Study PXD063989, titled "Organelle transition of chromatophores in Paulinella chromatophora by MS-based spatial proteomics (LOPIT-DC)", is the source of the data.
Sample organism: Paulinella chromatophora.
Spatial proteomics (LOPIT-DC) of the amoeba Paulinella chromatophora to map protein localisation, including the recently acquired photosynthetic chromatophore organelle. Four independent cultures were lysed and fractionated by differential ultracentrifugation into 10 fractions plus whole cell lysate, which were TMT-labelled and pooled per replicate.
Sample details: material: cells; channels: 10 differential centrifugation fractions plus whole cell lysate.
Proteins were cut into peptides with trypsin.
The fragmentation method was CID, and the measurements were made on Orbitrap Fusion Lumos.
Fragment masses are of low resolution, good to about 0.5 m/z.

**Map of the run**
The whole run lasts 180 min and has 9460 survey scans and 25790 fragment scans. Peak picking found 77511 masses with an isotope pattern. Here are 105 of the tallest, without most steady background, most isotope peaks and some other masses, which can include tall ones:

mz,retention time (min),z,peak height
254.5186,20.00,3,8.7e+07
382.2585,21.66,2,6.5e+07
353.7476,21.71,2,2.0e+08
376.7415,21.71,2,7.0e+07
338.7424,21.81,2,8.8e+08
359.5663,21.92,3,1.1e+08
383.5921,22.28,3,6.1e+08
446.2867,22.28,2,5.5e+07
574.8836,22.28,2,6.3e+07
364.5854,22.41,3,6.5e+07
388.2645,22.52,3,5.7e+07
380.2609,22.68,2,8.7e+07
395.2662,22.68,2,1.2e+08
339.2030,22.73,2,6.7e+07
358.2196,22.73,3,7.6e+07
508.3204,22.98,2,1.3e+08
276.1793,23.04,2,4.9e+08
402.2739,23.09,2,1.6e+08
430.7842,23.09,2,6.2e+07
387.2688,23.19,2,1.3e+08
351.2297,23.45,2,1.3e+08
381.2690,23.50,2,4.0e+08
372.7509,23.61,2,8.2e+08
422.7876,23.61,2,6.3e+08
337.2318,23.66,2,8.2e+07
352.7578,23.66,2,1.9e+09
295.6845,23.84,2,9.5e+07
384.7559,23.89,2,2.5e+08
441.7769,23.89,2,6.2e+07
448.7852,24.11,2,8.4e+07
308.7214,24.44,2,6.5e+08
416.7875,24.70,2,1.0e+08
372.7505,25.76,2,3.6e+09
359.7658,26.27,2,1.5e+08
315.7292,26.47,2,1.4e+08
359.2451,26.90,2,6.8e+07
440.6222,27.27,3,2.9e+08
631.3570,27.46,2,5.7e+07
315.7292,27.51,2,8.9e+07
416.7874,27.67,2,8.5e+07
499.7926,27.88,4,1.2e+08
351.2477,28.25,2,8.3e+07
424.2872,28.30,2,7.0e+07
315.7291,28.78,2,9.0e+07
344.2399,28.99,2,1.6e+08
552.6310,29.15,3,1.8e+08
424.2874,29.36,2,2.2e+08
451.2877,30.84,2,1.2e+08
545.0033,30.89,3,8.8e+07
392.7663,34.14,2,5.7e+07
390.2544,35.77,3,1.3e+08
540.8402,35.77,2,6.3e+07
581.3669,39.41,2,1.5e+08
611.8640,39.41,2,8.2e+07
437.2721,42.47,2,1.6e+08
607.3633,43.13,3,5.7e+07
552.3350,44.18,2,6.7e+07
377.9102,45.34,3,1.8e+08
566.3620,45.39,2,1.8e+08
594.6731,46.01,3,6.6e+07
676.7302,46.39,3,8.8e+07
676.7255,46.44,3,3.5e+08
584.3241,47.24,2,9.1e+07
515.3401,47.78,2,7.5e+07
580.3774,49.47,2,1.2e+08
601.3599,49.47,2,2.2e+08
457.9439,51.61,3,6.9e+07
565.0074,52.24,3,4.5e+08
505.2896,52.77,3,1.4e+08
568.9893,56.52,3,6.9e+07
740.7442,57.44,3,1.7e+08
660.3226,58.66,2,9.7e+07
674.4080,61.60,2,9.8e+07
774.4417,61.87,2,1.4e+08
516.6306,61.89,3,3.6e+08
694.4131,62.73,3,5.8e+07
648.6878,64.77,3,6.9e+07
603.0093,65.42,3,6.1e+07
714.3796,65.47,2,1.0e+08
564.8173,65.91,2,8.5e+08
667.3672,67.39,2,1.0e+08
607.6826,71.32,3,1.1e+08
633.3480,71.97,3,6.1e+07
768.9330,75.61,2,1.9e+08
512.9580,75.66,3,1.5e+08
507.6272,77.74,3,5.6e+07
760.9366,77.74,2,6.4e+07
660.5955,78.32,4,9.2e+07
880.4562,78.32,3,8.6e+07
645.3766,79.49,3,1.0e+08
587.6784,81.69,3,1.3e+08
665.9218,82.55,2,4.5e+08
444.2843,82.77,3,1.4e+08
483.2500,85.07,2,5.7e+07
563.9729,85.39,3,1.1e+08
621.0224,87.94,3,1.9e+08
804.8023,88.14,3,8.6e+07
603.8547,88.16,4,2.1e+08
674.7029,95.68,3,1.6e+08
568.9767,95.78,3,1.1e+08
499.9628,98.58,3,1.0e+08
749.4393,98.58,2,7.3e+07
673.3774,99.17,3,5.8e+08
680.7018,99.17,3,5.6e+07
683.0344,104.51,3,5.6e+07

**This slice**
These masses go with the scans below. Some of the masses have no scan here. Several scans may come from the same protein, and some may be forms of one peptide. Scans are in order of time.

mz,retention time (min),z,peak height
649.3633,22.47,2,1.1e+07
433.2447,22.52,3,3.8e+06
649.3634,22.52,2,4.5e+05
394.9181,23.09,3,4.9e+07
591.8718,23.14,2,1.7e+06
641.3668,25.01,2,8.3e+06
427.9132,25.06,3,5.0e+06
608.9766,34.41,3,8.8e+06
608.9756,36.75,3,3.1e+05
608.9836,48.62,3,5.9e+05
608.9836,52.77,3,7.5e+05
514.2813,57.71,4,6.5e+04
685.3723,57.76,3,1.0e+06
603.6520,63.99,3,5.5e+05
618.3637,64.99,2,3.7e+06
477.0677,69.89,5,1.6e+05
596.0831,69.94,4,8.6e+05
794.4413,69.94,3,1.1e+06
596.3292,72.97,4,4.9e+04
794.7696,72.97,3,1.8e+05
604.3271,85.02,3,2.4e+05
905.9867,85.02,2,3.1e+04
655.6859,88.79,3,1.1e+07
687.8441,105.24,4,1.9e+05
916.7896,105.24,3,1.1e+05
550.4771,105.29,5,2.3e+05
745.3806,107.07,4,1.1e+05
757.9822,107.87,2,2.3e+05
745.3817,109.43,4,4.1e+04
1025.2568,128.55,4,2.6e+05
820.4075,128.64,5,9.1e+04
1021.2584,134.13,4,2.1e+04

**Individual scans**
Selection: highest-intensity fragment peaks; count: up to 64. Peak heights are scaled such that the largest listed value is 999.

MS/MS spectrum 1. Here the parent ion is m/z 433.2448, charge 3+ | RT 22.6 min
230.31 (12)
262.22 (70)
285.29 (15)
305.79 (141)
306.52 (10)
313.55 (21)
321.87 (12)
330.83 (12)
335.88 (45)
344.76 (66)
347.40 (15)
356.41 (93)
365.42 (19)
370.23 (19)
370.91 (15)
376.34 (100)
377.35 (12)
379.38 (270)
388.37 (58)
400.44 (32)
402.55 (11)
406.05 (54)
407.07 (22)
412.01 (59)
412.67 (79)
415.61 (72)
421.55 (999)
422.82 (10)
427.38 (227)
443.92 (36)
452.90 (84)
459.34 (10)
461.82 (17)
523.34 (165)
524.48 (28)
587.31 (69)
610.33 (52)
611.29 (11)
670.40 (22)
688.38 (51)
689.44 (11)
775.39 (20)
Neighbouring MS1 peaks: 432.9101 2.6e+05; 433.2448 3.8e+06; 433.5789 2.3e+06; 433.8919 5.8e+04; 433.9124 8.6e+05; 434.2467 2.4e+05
Peak annotations:
376.34	y1
523.34	y2
262.22	y2^2+
610.33	y3
305.79	y3^2+
356.41	y4^2+
587.31	b4
688.38	b5
344.76	b5^2+
775.39	b6
388.37	b6^2+
670.40	b5-H2O
335.88	b5-H2O^2+
379.38	b6-H2O^2+
452.90	b7-H2O^2+
427.38	prec-H2O^3+
377.35	y1 isotope
524.48	y2 isotope
611.29	y3 isotope
689.44	b5 isotope
Call: (tmt)-AASQTSM(ox)K(tmt) (confidence 0.99)

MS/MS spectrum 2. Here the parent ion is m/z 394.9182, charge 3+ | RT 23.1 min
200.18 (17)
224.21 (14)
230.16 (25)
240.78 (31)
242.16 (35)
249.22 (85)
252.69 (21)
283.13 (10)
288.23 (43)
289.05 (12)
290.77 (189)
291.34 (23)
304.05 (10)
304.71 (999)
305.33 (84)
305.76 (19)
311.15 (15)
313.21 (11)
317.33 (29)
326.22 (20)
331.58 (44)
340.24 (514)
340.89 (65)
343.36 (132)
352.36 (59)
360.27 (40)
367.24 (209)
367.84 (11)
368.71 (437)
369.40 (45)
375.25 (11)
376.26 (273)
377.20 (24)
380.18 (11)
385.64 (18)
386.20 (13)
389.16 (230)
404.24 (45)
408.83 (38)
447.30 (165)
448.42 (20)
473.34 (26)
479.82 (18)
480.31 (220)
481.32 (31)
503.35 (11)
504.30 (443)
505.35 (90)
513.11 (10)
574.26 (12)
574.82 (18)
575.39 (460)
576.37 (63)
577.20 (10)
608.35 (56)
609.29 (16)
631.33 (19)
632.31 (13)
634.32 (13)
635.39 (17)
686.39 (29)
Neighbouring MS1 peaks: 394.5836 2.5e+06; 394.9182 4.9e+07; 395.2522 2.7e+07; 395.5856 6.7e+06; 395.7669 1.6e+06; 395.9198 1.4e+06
Peak annotations:
376.26	y1
447.30	y2
504.30	y3
252.69	y3^2+
575.39	y4
288.23	y4^2+
352.36	y5^2+
408.83	y6^2+
367.24	b1
480.31	b2
240.78	b2^2+
608.35	b3
304.71	b3^2+
340.24	b4^2+
368.71	b5^2+
404.24	b6^2+
686.39	y5-NH3
389.16	prec-H2O^3+
377.20	y1 isotope
448.42	y2 isotope
481.32	b2 isotope
505.35	y3 isotope
576.37	y4 isotope
609.29	b3 isotope
Call: (tmt)-HIQAGAK(tmt) (confidence 0.99)

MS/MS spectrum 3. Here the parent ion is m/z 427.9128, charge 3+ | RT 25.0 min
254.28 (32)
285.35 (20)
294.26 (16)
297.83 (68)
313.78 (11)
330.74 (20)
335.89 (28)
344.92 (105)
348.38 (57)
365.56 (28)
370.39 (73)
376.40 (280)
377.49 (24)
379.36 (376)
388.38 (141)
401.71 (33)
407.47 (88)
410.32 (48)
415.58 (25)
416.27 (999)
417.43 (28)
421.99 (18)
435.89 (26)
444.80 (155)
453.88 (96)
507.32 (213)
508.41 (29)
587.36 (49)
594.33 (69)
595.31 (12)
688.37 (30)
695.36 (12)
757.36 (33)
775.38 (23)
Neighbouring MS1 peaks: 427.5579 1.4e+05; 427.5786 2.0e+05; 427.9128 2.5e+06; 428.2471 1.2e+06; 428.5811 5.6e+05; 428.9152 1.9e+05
Relative to scan 1, the neutral mass is about 16.00 Da lighter. Shared peaks include scan 1's b4, b5, b5^2+, b6, b6^2+ and y1. Shifted by that mass, divided by the ion's charge: that scan's y2 to 507.32, y2^2+ to 254.28, y3 to 594.33, y3^2+ to 297.83, y4^2+ to 348.38.
Peak annotations:
376.40	y1
507.32	y2
254.28	y2^2+
594.33	y3
297.83	y3^2+
695.36	y4
348.38	y4^2+
587.36	b4
688.37	b5
344.92	b5^2+
775.38	b6
388.38	b6^2+
453.88	b7^2+
335.89	b5-H2O^2+
379.36	b6-H2O^2+
444.80	b7-H2O^2+
377.49	y1 isotope
508.41	y2 isotope
595.31	y3 isotope
Call: (tmt)-AASQTSMK(tmt) (confidence 0.98)

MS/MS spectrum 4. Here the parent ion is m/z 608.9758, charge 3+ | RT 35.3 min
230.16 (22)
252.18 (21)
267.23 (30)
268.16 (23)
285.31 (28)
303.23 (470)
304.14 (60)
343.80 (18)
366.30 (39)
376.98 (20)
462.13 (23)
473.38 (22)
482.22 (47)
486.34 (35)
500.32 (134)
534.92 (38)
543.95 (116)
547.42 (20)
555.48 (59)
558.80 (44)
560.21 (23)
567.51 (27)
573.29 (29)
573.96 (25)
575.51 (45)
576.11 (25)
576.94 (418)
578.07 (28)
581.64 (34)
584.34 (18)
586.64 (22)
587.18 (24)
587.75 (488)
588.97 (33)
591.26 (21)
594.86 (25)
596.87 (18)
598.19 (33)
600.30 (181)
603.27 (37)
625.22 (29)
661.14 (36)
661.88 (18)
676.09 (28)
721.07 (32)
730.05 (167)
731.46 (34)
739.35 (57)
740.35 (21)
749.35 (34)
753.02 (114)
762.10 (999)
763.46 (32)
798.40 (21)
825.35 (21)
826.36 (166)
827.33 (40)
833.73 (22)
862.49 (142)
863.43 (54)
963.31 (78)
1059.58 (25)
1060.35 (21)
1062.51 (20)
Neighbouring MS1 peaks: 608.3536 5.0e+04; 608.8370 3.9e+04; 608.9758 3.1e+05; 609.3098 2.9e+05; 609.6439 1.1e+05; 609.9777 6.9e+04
Peak annotations:
303.23	y2
739.35	y6
826.36	y7
482.22	y8^2+
547.42	b3
749.35	b5
862.49	b6
500.32	b7^2+
543.95	b8^2+
762.10	b12^2+
753.02	b12-H2O^2+
740.35	y6 isotope
827.33	y7 isotope
863.43	b6 isotope
Call: (tmt)-GLM(ox)TTIHSYTGDQR (confidence 0.99)

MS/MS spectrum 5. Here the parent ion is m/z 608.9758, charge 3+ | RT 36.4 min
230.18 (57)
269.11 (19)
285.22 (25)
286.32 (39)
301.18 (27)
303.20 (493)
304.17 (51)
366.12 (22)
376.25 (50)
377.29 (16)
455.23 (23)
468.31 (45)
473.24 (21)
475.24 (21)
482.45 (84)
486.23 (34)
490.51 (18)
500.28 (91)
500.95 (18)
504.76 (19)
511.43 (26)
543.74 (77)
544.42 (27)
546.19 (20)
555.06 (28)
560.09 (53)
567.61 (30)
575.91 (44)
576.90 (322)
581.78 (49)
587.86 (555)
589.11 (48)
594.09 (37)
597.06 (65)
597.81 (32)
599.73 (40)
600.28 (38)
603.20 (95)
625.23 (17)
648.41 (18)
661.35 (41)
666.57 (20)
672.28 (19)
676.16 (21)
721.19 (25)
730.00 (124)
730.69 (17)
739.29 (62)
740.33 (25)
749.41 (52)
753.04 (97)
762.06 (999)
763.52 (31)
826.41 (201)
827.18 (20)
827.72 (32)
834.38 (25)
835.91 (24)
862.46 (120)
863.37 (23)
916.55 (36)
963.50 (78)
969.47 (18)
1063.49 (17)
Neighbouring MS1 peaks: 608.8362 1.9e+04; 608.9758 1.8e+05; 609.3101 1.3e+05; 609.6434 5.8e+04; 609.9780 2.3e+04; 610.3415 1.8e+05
The same precursor as scan 4. Recurring here: that scan's b5, b6, b7^2+, b12^2+, y2, y6, y7 and y8^2+.
Peak annotations:
303.20	y2
475.24	y4
739.29	y6
826.41	y7
963.50	y8
482.45	y8^2+
749.41	b5
862.46	b6
500.28	b7^2+
762.06	b12^2+
753.04	b12-H2O^2+
603.20	prec-H2O^3+
740.33	y6 isotope
863.37	b6 isotope
Call: (tmt)-GLM(ox)TTIHSYTGDQR (confidence 0.99)

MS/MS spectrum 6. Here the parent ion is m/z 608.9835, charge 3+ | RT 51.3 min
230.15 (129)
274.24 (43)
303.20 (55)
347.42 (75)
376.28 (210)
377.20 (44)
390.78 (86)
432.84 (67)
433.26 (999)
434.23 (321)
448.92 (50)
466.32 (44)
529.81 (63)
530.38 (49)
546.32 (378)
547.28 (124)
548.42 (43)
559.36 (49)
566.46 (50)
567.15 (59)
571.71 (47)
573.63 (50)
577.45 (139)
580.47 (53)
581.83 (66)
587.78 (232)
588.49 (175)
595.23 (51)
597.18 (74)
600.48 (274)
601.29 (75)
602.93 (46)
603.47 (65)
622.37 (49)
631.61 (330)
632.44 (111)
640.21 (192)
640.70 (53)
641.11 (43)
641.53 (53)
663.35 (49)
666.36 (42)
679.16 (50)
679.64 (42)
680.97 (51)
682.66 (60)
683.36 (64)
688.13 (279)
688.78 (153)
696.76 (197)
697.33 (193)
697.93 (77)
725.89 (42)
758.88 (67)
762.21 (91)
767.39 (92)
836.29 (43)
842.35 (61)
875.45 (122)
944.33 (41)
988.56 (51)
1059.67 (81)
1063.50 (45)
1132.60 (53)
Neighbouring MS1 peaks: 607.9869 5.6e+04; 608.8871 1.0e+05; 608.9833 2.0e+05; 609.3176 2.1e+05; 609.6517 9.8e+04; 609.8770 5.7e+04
Peak annotations:
376.28	y1
433.26	y2
546.32	y3
390.78	y5^2+
529.81	y7^2+
580.47	y8^2+
762.21	y11^2+
303.20	b3
666.36	b6
767.39	b7
1132.60	b10
640.21	b11^2+
696.76	b12^2+
631.61	b11-H2O^2+ or b11-NH3^2+
377.20	y1 isotope
434.23	y2 isotope
547.28	y3 isotope
Call: TNSHLLTYDSM(ox)LGK(tmt) (confidence 0.99)

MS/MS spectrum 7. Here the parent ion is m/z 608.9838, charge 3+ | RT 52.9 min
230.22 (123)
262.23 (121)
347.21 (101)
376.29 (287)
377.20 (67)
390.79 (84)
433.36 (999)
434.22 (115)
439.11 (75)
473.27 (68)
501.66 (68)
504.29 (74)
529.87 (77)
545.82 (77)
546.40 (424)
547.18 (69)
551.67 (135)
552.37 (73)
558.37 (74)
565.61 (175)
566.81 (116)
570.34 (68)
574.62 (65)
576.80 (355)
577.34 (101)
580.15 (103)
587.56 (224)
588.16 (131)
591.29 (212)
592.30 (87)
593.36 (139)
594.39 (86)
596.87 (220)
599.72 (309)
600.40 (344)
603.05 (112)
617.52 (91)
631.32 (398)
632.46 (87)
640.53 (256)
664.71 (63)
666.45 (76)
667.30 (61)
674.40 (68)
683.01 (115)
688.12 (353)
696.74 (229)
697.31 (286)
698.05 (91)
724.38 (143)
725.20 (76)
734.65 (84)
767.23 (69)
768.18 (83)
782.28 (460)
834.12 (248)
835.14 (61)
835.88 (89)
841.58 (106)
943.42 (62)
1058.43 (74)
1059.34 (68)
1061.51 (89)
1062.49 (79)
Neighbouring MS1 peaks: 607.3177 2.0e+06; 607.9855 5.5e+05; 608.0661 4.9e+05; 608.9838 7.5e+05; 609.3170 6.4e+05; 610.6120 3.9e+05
The same precursor as scan 6, but 2 min later. The peaks in common include scan 6's b7, b11^2+, y1, y2, y3, y5^2+, y7^2+ and y8^2+.
Peak annotations:
376.29	y1
433.36	y2
546.40	y3
347.21	y4^2+
390.79	y5^2+
1058.43	y7
529.87	y7^2+
580.15	y8^2+
666.45	b6
767.23	b7
640.53	b11^2+
697.31	b12^2+
631.32	b11-H2O^2+
688.12	b12-H2O^2+
603.05	prec-H2O^3+
377.20	y1 isotope
434.22	y2 isotope
Call: TNSHLLTYDSM(ox)LGK(tmt) (confidence 0.99)

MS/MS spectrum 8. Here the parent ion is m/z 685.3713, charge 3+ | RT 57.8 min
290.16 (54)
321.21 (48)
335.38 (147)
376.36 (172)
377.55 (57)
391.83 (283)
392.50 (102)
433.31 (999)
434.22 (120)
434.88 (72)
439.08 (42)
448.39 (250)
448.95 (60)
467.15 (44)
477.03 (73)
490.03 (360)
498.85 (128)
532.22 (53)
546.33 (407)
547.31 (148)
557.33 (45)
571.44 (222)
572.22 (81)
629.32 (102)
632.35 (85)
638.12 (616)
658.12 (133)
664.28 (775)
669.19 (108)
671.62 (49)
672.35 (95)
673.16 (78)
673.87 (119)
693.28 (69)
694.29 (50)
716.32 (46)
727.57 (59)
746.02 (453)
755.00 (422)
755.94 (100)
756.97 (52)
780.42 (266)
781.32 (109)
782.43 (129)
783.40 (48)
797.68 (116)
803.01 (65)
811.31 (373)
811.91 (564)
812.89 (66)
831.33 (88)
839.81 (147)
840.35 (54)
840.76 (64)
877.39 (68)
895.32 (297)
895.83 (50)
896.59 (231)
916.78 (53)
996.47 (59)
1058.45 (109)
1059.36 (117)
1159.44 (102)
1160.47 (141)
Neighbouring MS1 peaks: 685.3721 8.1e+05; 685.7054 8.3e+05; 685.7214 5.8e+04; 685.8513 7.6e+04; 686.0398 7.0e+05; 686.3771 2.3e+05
Relative to scan 7, this peptide measures about 229.16 Da heavier. Recurring here: that scan's y1, y2, y3 and y7. Moved by the same mass, divided by the ion's charge: that scan's b7 to 996.47, b11^2+ to 755.00.
Peak annotations:
376.36	y1
433.31	y2
546.33	y3
780.42	y5
1058.45	y7
532.22	b3
669.19	b4
335.38	b4^2+
782.43	b5
391.83	b5^2+
996.47	b7
498.85	b7^2+
638.12	b9^2+
755.00	b11^2+
811.31	b12^2+
839.81	b13^2+
490.03	b7-H2O^2+
672.35	b10-H2O^2+
746.02	b11-H2O^2+
448.39	b6^2+ or y6^2+
571.44	b8-H2O^2+ or y8-H2O^2+
629.32	b9-NH3^2+ or b9-H2O^2+
1159.44	y8 or b8
377.55	y1 isotope
434.22	y2 isotope
547.31	y3 isotope
781.32	y5 isotope
783.40	b5 isotope
Call: (tmt)-TNSHLLTYDSM(ox)LGK(tmt) (confidence 0.99)

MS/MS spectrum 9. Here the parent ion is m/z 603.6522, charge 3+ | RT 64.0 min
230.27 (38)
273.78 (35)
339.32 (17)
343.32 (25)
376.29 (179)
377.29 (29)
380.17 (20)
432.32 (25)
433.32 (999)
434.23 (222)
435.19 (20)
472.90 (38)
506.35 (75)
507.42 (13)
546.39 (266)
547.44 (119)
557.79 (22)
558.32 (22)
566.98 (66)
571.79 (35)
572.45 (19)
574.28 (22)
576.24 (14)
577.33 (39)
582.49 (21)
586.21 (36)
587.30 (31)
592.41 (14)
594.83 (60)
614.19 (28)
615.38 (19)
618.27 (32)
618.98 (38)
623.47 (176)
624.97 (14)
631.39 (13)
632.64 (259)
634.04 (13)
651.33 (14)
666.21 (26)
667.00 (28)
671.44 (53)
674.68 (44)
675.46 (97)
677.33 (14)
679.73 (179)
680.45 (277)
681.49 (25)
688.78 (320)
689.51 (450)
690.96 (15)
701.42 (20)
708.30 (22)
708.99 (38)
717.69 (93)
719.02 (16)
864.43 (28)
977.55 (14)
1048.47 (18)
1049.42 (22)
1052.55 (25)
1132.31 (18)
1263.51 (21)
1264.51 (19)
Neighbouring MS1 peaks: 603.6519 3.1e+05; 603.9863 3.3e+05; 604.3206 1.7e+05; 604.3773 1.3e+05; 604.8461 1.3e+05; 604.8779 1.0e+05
Relative to scan 6, this peptide measures about 15.99 Da lighter. Shared peaks include scan 6's b6, y1, y2 and y3. Shifted by that mass, divided by the ion's charge: scan 6's b11^2+ to 632.64, b12^2+ to 688.78.
Peak annotations:
376.29	y1
433.32	y2
546.39	y3
273.78	y3^2+
666.21	b6
566.98	b10^2+
1263.51	b11
632.64	b11^2+
688.78	b12^2+
717.69	b13^2+
557.79	b10-H2O^2+
623.47	b11-H2O^2+
679.73	b12-H2O^2+
708.30	b13-H2O^2+
377.29	y1 isotope
434.23	y2 isotope
547.44	y3 isotope
1264.51	b11 isotope
Call: TNSHLLTYDSMLGK(tmt) (confidence 0.50)

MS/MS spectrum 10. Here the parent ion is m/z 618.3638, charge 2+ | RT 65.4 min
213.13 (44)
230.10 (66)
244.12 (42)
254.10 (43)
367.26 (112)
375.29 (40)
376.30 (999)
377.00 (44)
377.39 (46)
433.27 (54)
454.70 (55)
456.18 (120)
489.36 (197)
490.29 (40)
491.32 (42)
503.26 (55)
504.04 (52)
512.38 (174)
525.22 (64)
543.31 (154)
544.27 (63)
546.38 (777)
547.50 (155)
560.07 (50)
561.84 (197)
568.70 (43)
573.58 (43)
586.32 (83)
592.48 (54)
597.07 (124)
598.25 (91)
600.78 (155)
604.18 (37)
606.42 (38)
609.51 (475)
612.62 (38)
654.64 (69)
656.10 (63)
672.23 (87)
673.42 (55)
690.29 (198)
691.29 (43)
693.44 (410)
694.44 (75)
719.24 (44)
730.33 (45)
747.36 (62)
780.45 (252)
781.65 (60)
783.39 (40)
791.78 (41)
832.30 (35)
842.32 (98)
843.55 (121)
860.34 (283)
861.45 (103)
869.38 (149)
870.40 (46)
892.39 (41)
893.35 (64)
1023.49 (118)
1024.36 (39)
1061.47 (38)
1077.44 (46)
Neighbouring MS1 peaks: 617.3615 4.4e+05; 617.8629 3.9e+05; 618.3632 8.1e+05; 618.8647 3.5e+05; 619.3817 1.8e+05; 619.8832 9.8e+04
Peak annotations:
376.30	y1
489.36	y2
546.38	y3
693.44	y4
780.45	y5
1023.49	y7
512.38	y7^2+
213.13	b2
456.18	b4
543.31	b5
690.29	b6
747.36	b7
860.34	b8
525.22	b5-H2O
672.23	b6-H2O
730.33	b7-NH3
609.51	prec-H2O^2+
490.29	y2 isotope
544.27	b5 isotope
547.50	y3 isotope
691.29	b6 isotope
694.44	y4 isotope
861.45	b8 isotope
1024.36	y7 isotope
Call: VLDQSFGLK(tmt) (confidence 0.99)

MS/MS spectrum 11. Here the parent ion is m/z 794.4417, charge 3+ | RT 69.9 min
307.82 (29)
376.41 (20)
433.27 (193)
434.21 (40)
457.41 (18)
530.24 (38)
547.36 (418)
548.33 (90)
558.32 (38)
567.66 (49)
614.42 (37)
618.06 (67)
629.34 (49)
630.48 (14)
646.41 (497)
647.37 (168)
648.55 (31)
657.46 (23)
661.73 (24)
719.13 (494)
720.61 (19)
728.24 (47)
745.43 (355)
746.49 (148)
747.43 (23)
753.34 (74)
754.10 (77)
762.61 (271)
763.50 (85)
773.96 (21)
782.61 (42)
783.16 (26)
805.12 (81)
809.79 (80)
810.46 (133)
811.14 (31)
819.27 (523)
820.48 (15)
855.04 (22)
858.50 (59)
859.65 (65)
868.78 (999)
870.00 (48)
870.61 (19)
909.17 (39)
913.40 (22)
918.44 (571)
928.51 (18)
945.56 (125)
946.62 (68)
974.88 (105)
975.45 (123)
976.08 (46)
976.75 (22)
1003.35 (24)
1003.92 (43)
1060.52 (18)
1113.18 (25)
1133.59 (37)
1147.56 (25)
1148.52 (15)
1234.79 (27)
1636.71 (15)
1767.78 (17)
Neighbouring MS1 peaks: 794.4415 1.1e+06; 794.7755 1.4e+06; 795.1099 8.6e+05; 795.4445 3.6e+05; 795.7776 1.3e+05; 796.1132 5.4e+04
Peak annotations:
433.27	y2
547.36	y3
646.41	y4
745.43	y5
858.50	y6
945.56	y7
1060.52	y8
1147.56	y9
614.42	b3
307.82	b3^2+
913.40	b6
1133.59	b8
618.06	b9^2+
719.13	b11^2+
762.61	b12^2+
1636.71	b13
819.27	b13^2+
868.78	b14^2+
918.44	b15^2+
975.45	b16^2+
530.24	y3-NH3
629.34	y4-NH3
753.34	b12-H2O^2+
809.79	b13-H2O^2+
657.46	a4
434.21	y2 isotope
548.33	y3 isotope
630.48	y4-NH3 isotope
647.37	y4 isotope
746.49	y5 isotope
946.62	y7 isotope
1148.52	y9 isotope
Call: (tmt)-IRDAEVGYTSDSIVVNGK(tmt) (confidence 0.99)

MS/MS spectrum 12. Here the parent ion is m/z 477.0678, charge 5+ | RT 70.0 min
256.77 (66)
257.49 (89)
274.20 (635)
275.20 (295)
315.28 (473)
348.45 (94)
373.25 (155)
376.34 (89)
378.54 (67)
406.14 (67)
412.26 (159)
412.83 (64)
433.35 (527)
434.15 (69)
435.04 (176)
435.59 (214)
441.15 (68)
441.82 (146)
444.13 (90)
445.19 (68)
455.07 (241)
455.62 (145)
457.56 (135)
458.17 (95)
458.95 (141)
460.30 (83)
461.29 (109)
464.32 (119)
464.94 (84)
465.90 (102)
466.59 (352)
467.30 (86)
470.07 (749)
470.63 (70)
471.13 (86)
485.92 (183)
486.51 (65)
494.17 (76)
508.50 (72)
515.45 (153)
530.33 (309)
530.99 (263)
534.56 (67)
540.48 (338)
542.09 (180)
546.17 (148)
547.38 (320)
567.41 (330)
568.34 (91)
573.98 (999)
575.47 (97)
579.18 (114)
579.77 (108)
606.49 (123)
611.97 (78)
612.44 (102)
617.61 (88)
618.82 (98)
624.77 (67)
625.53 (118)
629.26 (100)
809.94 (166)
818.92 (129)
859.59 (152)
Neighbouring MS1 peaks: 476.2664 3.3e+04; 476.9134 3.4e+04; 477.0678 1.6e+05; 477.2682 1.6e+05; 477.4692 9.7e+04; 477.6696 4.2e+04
The same neutral mass as scan 11, in a different charge state and at about the same time. Recurring here: scan 11's b13^2+, y2 and y3.
Peak annotations:
376.34	y1
433.35	y2
547.38	y3
274.20	y3^2+
530.99	y8^2+
624.77	y10^2+
457.56	b6^2+
485.92	b7^2+
567.41	b8^2+
818.92	b13^2+
315.28	a1
434.15	y2 isotope
Call: (tmt)-IRDAEVGYTSDSIVVNGK(tmt) (confidence 0.99)

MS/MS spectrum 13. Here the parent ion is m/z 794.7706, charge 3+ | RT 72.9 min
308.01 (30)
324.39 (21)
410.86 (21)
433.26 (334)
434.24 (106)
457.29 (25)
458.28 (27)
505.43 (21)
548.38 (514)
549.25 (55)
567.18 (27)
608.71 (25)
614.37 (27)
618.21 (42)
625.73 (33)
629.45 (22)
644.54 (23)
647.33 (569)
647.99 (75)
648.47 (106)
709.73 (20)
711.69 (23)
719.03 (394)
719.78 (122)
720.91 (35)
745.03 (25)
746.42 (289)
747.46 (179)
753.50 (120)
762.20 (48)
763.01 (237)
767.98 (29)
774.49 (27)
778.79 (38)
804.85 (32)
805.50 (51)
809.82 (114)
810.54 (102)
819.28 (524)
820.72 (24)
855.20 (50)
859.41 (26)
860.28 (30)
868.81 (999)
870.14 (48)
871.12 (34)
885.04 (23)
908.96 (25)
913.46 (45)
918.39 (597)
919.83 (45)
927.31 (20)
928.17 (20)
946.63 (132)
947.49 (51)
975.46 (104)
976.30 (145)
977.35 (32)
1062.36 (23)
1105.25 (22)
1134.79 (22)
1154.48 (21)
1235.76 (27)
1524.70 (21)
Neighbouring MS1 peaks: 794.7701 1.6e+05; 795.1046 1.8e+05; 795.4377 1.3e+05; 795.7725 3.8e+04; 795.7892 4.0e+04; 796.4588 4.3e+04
Against scan 11, the neutral mass is about 0.99 Da heavier. The peaks in common include that scan's b3, b6, b11^2+, b13^2+, b14^2+, b15^2+, b16^2+ and y2.
Peak annotations:
433.26	y2
548.38	y3
647.33	y4
746.42	y5
946.63	y7
885.04	y15^2+
614.37	b3
913.46	b6
457.29	b6^2+
719.03	b11^2+
819.28	b13^2+
868.81	b14^2+
918.39	b15^2+
975.46	b16^2+
629.45	y4-H2O
753.50	b12-H2O^2+
809.82	b13-H2O^2+
908.96	b15-H2O^2+
434.24	y2 isotope
549.25	y3 isotope
747.46	y5 isotope
947.49	y7 isotope
Call: (tmt)-IRDAEVGYTSDSIVVN(deam)GK(tmt) (confidence 0.98)

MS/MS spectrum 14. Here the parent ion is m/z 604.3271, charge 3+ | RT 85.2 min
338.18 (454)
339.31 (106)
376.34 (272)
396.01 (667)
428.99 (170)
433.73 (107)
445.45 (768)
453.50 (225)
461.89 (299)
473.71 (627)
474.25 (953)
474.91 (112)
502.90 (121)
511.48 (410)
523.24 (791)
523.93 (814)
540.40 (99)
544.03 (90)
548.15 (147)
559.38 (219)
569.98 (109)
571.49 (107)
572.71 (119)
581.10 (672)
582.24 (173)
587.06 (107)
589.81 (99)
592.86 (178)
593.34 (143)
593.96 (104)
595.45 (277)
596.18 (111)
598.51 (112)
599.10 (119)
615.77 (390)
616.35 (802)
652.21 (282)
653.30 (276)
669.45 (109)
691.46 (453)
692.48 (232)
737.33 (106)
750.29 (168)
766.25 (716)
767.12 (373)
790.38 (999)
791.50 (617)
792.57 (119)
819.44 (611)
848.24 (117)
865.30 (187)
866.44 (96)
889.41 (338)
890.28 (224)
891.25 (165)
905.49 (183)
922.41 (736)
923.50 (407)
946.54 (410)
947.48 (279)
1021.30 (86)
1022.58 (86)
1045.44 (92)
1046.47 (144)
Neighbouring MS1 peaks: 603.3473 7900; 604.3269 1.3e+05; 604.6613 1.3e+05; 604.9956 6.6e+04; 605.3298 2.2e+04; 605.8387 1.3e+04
Peak annotations:
338.18	y2
581.10	y4
652.21	y5
766.25	y6
865.30	y7
922.41	y8
461.89	y8^2+
511.48	y9^2+
691.46	b5
790.38	b6
889.41	b7
445.45	b7^2+
946.54	b8
474.25	b8^2+
523.24	b9^2+
616.35	b11^2+
737.33	b13^2+
598.51	prec-H2O^3+
582.24	y4 isotope
692.48	b5 isotope
767.12	y6 isotope
791.50	b6 isotope
866.44	y7 isotope
890.28	b7 isotope
923.50	y8 isotope
947.48	b8 isotope
Call: (tmt)-GVGTFVVGVNADQYR (confidence 0.99)

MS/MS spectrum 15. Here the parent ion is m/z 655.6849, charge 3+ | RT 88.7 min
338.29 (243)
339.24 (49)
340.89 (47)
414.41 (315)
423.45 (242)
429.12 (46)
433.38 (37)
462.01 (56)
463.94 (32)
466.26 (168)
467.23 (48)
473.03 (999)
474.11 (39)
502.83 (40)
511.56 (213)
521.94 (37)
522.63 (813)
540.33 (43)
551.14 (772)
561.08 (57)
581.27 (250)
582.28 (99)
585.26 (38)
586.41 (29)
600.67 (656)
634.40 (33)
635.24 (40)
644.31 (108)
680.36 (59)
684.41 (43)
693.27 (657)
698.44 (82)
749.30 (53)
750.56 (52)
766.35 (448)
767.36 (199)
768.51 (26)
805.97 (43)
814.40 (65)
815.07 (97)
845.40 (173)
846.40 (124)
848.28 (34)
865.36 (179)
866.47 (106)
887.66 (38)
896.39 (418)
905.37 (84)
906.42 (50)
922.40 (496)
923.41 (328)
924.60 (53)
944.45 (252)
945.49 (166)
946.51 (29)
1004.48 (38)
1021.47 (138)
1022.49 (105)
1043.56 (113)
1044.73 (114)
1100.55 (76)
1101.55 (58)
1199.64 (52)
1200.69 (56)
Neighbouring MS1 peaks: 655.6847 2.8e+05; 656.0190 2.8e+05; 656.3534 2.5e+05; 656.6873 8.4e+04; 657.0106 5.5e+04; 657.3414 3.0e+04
Against scan 14, this peptide measures about 154.07 Da heavier. Shared peaks include scan 14's y2, y4, y6, y7, y8 and y9^2+. Moved by the same mass, divided by the ion's charge: that scan's b5 to 845.40 (b7 here), b6 to 944.45 (b8 here), b7 to 1043.56 (b9 here), b7^2+ to 522.63 (b9^2+ here), b8 to 1100.55 (b10 here).
Peak annotations:
338.29	y2
466.26	y3
581.27	y4
766.35	y6
865.36	y7
922.40	y8
1021.47	y9
511.56	y9^2+
540.33	b4
698.44	b6
845.40	b7
944.45	b8
473.03	b8^2+
1043.56	b9
522.63	b9^2+
1100.55	b10
551.14	b10^2+
1199.64	b11
600.67	b11^2+
693.27	b13^2+
750.56	b14^2+
814.40	b15^2+
896.39	b16^2+
635.24	y5-NH3
749.30	y6-NH3
905.37	y8-NH3
1004.48	y9-NH3
680.36	b6-H2O
467.23	y3 isotope
582.28	y4 isotope
767.36	y6 isotope
866.47	y7 isotope
906.42	y8-NH3 isotope
923.41	y8 isotope
945.49	b8 isotope
1022.49	y9 isotope
1101.55	b10 isotope
Call: (tmt)-GPGVGTFVVGVNADQYR (confidence 0.99)

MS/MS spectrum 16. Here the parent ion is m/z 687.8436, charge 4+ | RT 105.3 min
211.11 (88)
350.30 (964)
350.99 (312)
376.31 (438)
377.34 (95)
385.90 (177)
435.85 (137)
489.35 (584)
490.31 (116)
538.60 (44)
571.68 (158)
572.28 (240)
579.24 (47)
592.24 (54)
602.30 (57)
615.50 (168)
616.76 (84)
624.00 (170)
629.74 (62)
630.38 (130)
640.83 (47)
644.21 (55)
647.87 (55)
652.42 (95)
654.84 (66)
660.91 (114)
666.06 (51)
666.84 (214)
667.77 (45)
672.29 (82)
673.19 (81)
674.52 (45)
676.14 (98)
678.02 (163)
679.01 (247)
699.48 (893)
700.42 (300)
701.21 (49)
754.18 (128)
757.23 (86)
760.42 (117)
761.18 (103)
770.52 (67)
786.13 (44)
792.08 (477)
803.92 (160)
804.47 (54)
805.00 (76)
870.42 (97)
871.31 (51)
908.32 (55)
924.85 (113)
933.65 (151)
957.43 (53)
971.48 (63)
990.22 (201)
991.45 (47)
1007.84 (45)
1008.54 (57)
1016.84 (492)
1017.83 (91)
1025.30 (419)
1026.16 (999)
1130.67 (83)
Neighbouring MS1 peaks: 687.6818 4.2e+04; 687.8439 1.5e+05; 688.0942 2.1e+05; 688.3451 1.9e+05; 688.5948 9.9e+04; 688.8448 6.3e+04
Peak annotations:
376.31	y1
489.35	y2
602.30	y3
699.48	y4
350.30	y4^2+
770.52	y5
385.90	y5^2+
760.42	y11^2+
803.92	y12^2+
644.21	b5
757.23	b6
870.42	b7
435.85	b7^2+
957.43	b8
571.68	b10^2+
615.50	b11^2+
933.65	b16^2+
990.22	b17^2+
1025.30	b18^2+
1130.67	b20^2+
924.85	b16-NH3^2+ or b16-H2O^2+
377.34	y1 isotope
490.31	y2 isotope
700.42	y4 isotope
871.31	b7 isotope
Call: HEDFDILSNASC(cam)TTNC(cam)LAPIIK(tmt) (confidence 0.99)

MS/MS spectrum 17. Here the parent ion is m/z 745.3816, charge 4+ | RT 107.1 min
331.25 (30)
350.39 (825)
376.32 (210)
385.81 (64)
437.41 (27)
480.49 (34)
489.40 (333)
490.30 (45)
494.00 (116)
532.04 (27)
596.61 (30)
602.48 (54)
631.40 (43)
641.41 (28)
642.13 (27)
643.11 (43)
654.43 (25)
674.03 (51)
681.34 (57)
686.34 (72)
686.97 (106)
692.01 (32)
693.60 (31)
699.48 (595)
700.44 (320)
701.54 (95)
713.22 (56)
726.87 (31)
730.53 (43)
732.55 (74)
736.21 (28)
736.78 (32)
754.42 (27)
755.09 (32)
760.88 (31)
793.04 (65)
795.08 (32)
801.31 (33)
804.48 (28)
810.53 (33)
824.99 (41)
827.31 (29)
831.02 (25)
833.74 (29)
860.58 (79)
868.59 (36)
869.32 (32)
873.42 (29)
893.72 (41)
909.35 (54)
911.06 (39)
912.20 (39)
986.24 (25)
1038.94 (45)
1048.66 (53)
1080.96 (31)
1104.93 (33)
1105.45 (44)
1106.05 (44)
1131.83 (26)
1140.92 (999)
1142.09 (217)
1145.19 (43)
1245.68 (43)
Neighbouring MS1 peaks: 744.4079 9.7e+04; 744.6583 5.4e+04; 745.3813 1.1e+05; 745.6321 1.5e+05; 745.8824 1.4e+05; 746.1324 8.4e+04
Compared with scan 16, this peptide measures about 230.15 Da heavier. The peaks in common include that scan's y1, y2, y3, y4, y4^2+ and y11^2+. Moved by the same mass, divided by the ion's charge: that scan's b16^2+ to 1048.66, b20^2+ to 1245.68.
Peak annotations:
376.32	y1
489.40	y2
602.48	y3
699.48	y4
350.39	y4^2+
760.88	y11^2+
804.48	y12^2+
873.42	b5
494.00	b6^2+
860.58	b13^2+
911.06	b14^2+
1048.66	b16^2+
1140.92	b18^2+
1245.68	b20^2+
490.30	y2 isotope
700.44	y4 isotope
Call: (tmt)-HEDFDILSNASC(cam)TTN(deam)C(cam)LAPIIK(tmt) (confidence 0.55); alternatively (tmt)-HEDFDILSN(deam)ASC(cam)TTNC(cam)LAPIIK(tmt) (confidence 0.35)

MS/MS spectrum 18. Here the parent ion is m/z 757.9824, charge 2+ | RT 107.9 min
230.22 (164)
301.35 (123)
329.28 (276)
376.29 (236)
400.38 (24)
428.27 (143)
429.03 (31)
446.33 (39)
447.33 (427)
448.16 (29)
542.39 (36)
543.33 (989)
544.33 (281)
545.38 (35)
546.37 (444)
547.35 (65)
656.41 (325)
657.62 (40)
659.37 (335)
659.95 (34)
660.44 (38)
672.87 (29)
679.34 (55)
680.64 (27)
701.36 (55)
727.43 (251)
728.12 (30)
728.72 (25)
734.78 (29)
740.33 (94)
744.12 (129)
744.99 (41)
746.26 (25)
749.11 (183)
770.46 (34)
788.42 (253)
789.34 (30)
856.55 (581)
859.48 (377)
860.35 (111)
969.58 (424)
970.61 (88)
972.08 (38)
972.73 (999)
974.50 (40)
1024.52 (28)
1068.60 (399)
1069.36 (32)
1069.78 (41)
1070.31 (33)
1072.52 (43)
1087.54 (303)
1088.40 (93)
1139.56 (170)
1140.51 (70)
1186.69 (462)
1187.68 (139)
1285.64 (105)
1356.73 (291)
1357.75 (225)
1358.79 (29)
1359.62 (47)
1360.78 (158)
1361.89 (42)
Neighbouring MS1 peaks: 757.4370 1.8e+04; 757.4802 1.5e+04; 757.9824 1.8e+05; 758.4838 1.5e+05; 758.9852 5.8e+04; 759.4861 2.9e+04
Peak annotations:
376.29	y1
447.33	y2
546.37	y3
659.37	y4
788.42	y5
859.48	y6
972.73	y7
1087.54	y8
1186.69	y9
329.28	b1
428.27	b2
543.33	b3
656.41	b4
727.43	b5
856.55	b6
969.58	b7
1068.60	b8
1139.56	b9
770.46	y5-H2O
301.35	a1
400.38	a2
749.11	prec-H2O^2+
448.16	y2 isotope
547.35	y3 isotope
789.34	y5 isotope
860.35	y6 isotope
970.61	b7 isotope
1088.40	y8 isotope
1140.51	b9 isotope
1187.68	y9 isotope
Call: (tmt)-VVDLAEIVAK(tmt) (confidence 0.99)

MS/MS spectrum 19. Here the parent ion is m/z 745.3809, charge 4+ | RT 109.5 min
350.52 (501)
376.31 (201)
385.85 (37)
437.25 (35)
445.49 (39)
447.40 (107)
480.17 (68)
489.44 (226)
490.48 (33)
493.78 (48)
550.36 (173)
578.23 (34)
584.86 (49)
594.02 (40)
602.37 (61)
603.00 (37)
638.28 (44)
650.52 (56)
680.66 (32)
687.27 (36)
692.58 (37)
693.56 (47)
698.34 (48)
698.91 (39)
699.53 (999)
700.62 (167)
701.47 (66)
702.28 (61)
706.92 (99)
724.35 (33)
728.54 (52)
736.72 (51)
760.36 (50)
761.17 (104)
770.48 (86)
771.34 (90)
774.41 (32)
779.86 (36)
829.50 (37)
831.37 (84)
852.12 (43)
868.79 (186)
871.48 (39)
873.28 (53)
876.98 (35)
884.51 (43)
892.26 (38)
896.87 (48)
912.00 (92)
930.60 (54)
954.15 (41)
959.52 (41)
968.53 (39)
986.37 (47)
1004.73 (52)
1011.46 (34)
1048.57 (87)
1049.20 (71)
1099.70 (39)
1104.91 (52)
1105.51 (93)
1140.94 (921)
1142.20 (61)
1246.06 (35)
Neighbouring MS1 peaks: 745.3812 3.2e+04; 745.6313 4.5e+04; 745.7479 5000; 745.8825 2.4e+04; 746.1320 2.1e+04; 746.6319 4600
Peak annotations:
376.31	y1
489.44	y2
602.37	y3
699.53	y4
350.52	y4^2+
770.48	y5
761.17	y11^2+
873.28	b5
986.37	b6
1099.70	b7
550.36	b7^2+
1048.57	b16^2+
1140.94	b18^2+
831.37	y13-H2O^2+ or y13-NH3^2+
490.48	y2 isotope
700.62	y4 isotope
Call: (tmt)-HEDFDILSNASC(cam)TTN(deam)C(cam)LAPIIK(tmt) (confidence 0.45); alternatively (tmt)-HEDFDILSN(deam)ASC(cam)TTNC(cam)LAPIIK(tmt) (confidence 0.45)

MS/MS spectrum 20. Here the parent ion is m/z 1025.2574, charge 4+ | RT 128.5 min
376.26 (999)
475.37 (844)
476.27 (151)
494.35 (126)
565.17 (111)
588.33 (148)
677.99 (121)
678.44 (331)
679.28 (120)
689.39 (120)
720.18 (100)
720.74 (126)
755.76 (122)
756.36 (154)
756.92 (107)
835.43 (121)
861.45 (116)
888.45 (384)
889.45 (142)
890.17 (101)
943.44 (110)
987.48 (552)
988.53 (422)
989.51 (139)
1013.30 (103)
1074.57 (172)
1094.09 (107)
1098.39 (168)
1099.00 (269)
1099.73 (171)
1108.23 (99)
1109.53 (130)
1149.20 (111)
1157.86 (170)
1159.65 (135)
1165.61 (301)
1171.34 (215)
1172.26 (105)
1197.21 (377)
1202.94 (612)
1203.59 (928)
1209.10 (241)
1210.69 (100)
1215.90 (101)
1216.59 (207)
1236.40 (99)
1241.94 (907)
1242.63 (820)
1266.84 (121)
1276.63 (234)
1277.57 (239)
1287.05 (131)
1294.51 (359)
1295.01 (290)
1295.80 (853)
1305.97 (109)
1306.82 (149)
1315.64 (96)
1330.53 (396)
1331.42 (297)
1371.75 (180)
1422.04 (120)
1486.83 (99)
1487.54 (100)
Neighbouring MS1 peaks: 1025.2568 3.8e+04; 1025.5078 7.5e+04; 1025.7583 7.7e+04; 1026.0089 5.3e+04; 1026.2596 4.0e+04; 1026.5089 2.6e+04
Peak annotations:
376.26	y1
475.37	y2
588.33	y3
689.39	y4
861.45	y6
1109.53	y8
1215.90	y20^2+
1294.51	y22^2+
1330.53	y23^2+
565.17	b3
678.44	b4
888.45	b6
987.48	b7
1074.57	b8
1276.63	b10
1149.20	y19-H2O^2+
476.27	y2 isotope
679.28	b4 isotope
889.45	b6 isotope
988.53	b7 isotope
Call: (tmt)-YGDLPLVSSDYAGTDESTIVDEALTM(ox)TM(ox)GDTLVK(tmt) (confidence 0.99)

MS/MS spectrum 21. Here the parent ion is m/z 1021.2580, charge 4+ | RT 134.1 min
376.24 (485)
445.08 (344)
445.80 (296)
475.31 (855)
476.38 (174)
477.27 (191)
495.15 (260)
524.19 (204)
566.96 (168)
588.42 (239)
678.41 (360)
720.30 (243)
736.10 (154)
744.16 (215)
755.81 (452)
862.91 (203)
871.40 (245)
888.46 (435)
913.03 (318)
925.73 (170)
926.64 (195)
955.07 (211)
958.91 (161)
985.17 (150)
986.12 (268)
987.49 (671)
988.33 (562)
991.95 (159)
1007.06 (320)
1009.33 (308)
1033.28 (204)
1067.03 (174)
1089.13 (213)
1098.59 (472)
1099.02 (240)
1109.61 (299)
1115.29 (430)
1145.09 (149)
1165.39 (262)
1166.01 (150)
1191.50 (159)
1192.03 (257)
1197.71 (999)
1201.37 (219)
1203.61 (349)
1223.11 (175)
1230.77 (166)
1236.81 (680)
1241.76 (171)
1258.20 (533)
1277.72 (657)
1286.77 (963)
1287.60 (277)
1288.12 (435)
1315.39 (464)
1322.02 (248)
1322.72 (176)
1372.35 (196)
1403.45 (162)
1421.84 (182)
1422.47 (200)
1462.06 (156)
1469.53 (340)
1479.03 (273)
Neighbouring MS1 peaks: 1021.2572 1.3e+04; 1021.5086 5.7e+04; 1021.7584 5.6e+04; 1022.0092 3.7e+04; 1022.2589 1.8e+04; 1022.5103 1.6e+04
Relative to scan 20, this peptide measures about 16.00 Da lighter. Shared peaks include that scan's b4, b6, b7, y1, y2, y3 and y8. Shifted by that mass, divided by the ion's charge: that scan's y22^2+ to 1286.77.
Peak annotations:
376.24	y1
475.31	y2
588.42	y3
1109.61	y8
1258.20	y21^2+
1286.77	y22^2+
1322.02	y23^2+
678.41	b4
888.46	b6
987.49	b7
1421.84	b25^2+
1098.59	b19-H2O^2+
476.38	y2 isotope
Call: (tmt)-YGDLPLVSSDYAGTDESTIVDEALTMTM(ox)GDTLVK(tmt) (confidence 0.75); alternatively (tmt)-YGDLPLVSSDYAGTDESTIVDEALTM(ox)TMGDTLVK(tmt) (confidence 0.10)

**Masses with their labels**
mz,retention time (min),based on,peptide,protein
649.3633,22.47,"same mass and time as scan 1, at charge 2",(tmt)-AASQTSM(ox)K(tmt),gap2
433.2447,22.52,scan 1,(tmt)-AASQTSM(ox)K(tmt),gap2
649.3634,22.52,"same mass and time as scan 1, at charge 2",(tmt)-AASQTSM(ox)K(tmt),gap2
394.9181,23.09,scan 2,(tmt)-HIQAGAK(tmt),gap2
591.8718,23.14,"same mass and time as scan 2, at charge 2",(tmt)-HIQAGAK(tmt),gap2
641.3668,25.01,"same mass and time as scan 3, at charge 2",(tmt)-AASQTSMK(tmt),gap2
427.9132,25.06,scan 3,(tmt)-AASQTSMK(tmt),gap2
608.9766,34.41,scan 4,(tmt)-GLM(ox)TTIHSYTGDQR,gap2
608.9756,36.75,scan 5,(tmt)-GLM(ox)TTIHSYTGDQR,gap2
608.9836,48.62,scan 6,TNSHLLTYDSM(ox)LGK(tmt),gap2
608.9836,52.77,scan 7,TNSHLLTYDSM(ox)LGK(tmt),gap2
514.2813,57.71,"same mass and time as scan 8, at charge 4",(tmt)-TNSHLLTYDSM(ox)LGK(tmt),gap2
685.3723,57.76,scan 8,(tmt)-TNSHLLTYDSM(ox)LGK(tmt),gap2
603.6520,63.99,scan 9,TNSHLLTYDSMLGK(tmt) (uncertain),"gap2, if the peptide is right"
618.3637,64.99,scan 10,VLDQSFGLK(tmt),gap2
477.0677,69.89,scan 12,(tmt)-IRDAEVGYTSDSIVVNGK(tmt),gap2
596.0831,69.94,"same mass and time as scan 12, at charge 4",(tmt)-IRDAEVGYTSDSIVVNGK(tmt),gap2
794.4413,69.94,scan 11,(tmt)-IRDAEVGYTSDSIVVNGK(tmt),gap2
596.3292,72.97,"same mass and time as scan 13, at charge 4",(tmt)-IRDAEVGYTSDSIVVN(deam)GK(tmt),gap2
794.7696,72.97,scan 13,(tmt)-IRDAEVGYTSDSIVVN(deam)GK(tmt),gap2
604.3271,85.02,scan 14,(tmt)-GVGTFVVGVNADQYR,gap2
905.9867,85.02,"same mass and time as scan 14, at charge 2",(tmt)-GVGTFVVGVNADQYR,gap2
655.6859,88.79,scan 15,(tmt)-GPGVGTFVVGVNADQYR,gap2
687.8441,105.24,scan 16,HEDFDILSNASC(cam)TTNC(cam)LAPIIK(tmt),gap2
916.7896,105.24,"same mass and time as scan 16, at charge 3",HEDFDILSNASC(cam)TTNC(cam)LAPIIK(tmt),gap2
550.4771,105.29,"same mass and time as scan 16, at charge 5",HEDFDILSNASC(cam)TTNC(cam)LAPIIK(tmt),gap2
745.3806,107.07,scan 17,(tmt)-HEDFDILSNASC(cam)TTN(deam)C(cam)LAPIIK(tmt) (site uncertain),gap2
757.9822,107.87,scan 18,(tmt)-VVDLAEIVAK(tmt),gap2
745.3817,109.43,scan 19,(tmt)-HEDFDILSNASC(cam)TTN(deam)C(cam)LAPIIK(tmt) (site uncertain),gap2
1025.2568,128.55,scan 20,(tmt)-YGDLPLVSSDYAGTDESTIVDEALTM(ox)TM(ox)GDTLVK(tmt),gap2
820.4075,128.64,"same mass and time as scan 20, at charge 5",(tmt)-YGDLPLVSSDYAGTDESTIVDEALTM(ox)TM(ox)GDTLVK(tmt),gap2
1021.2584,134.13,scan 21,(tmt)-YGDLPLVSSDYAGTDESTIVDEALTMTM(ox)GDTLVK(tmt) (site uncertain),gap2

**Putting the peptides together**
- Scans 1, 2, 3, 4, 5, 6, 7, 8, 10, 11, 12, 13, 14, 15, 16, 17, 18, 19, 20 and 21: 11 peptides of Glyceraldehyde-3-phosphate dehydrogenase (gap2, B1X4I9, Paulinella chromatophora). These scans cover residues 43-74, 113-119, 129-176, 178-191, 268-275, 280-313 and 328-337 of its 340 residues. Scan 9 may belong here too.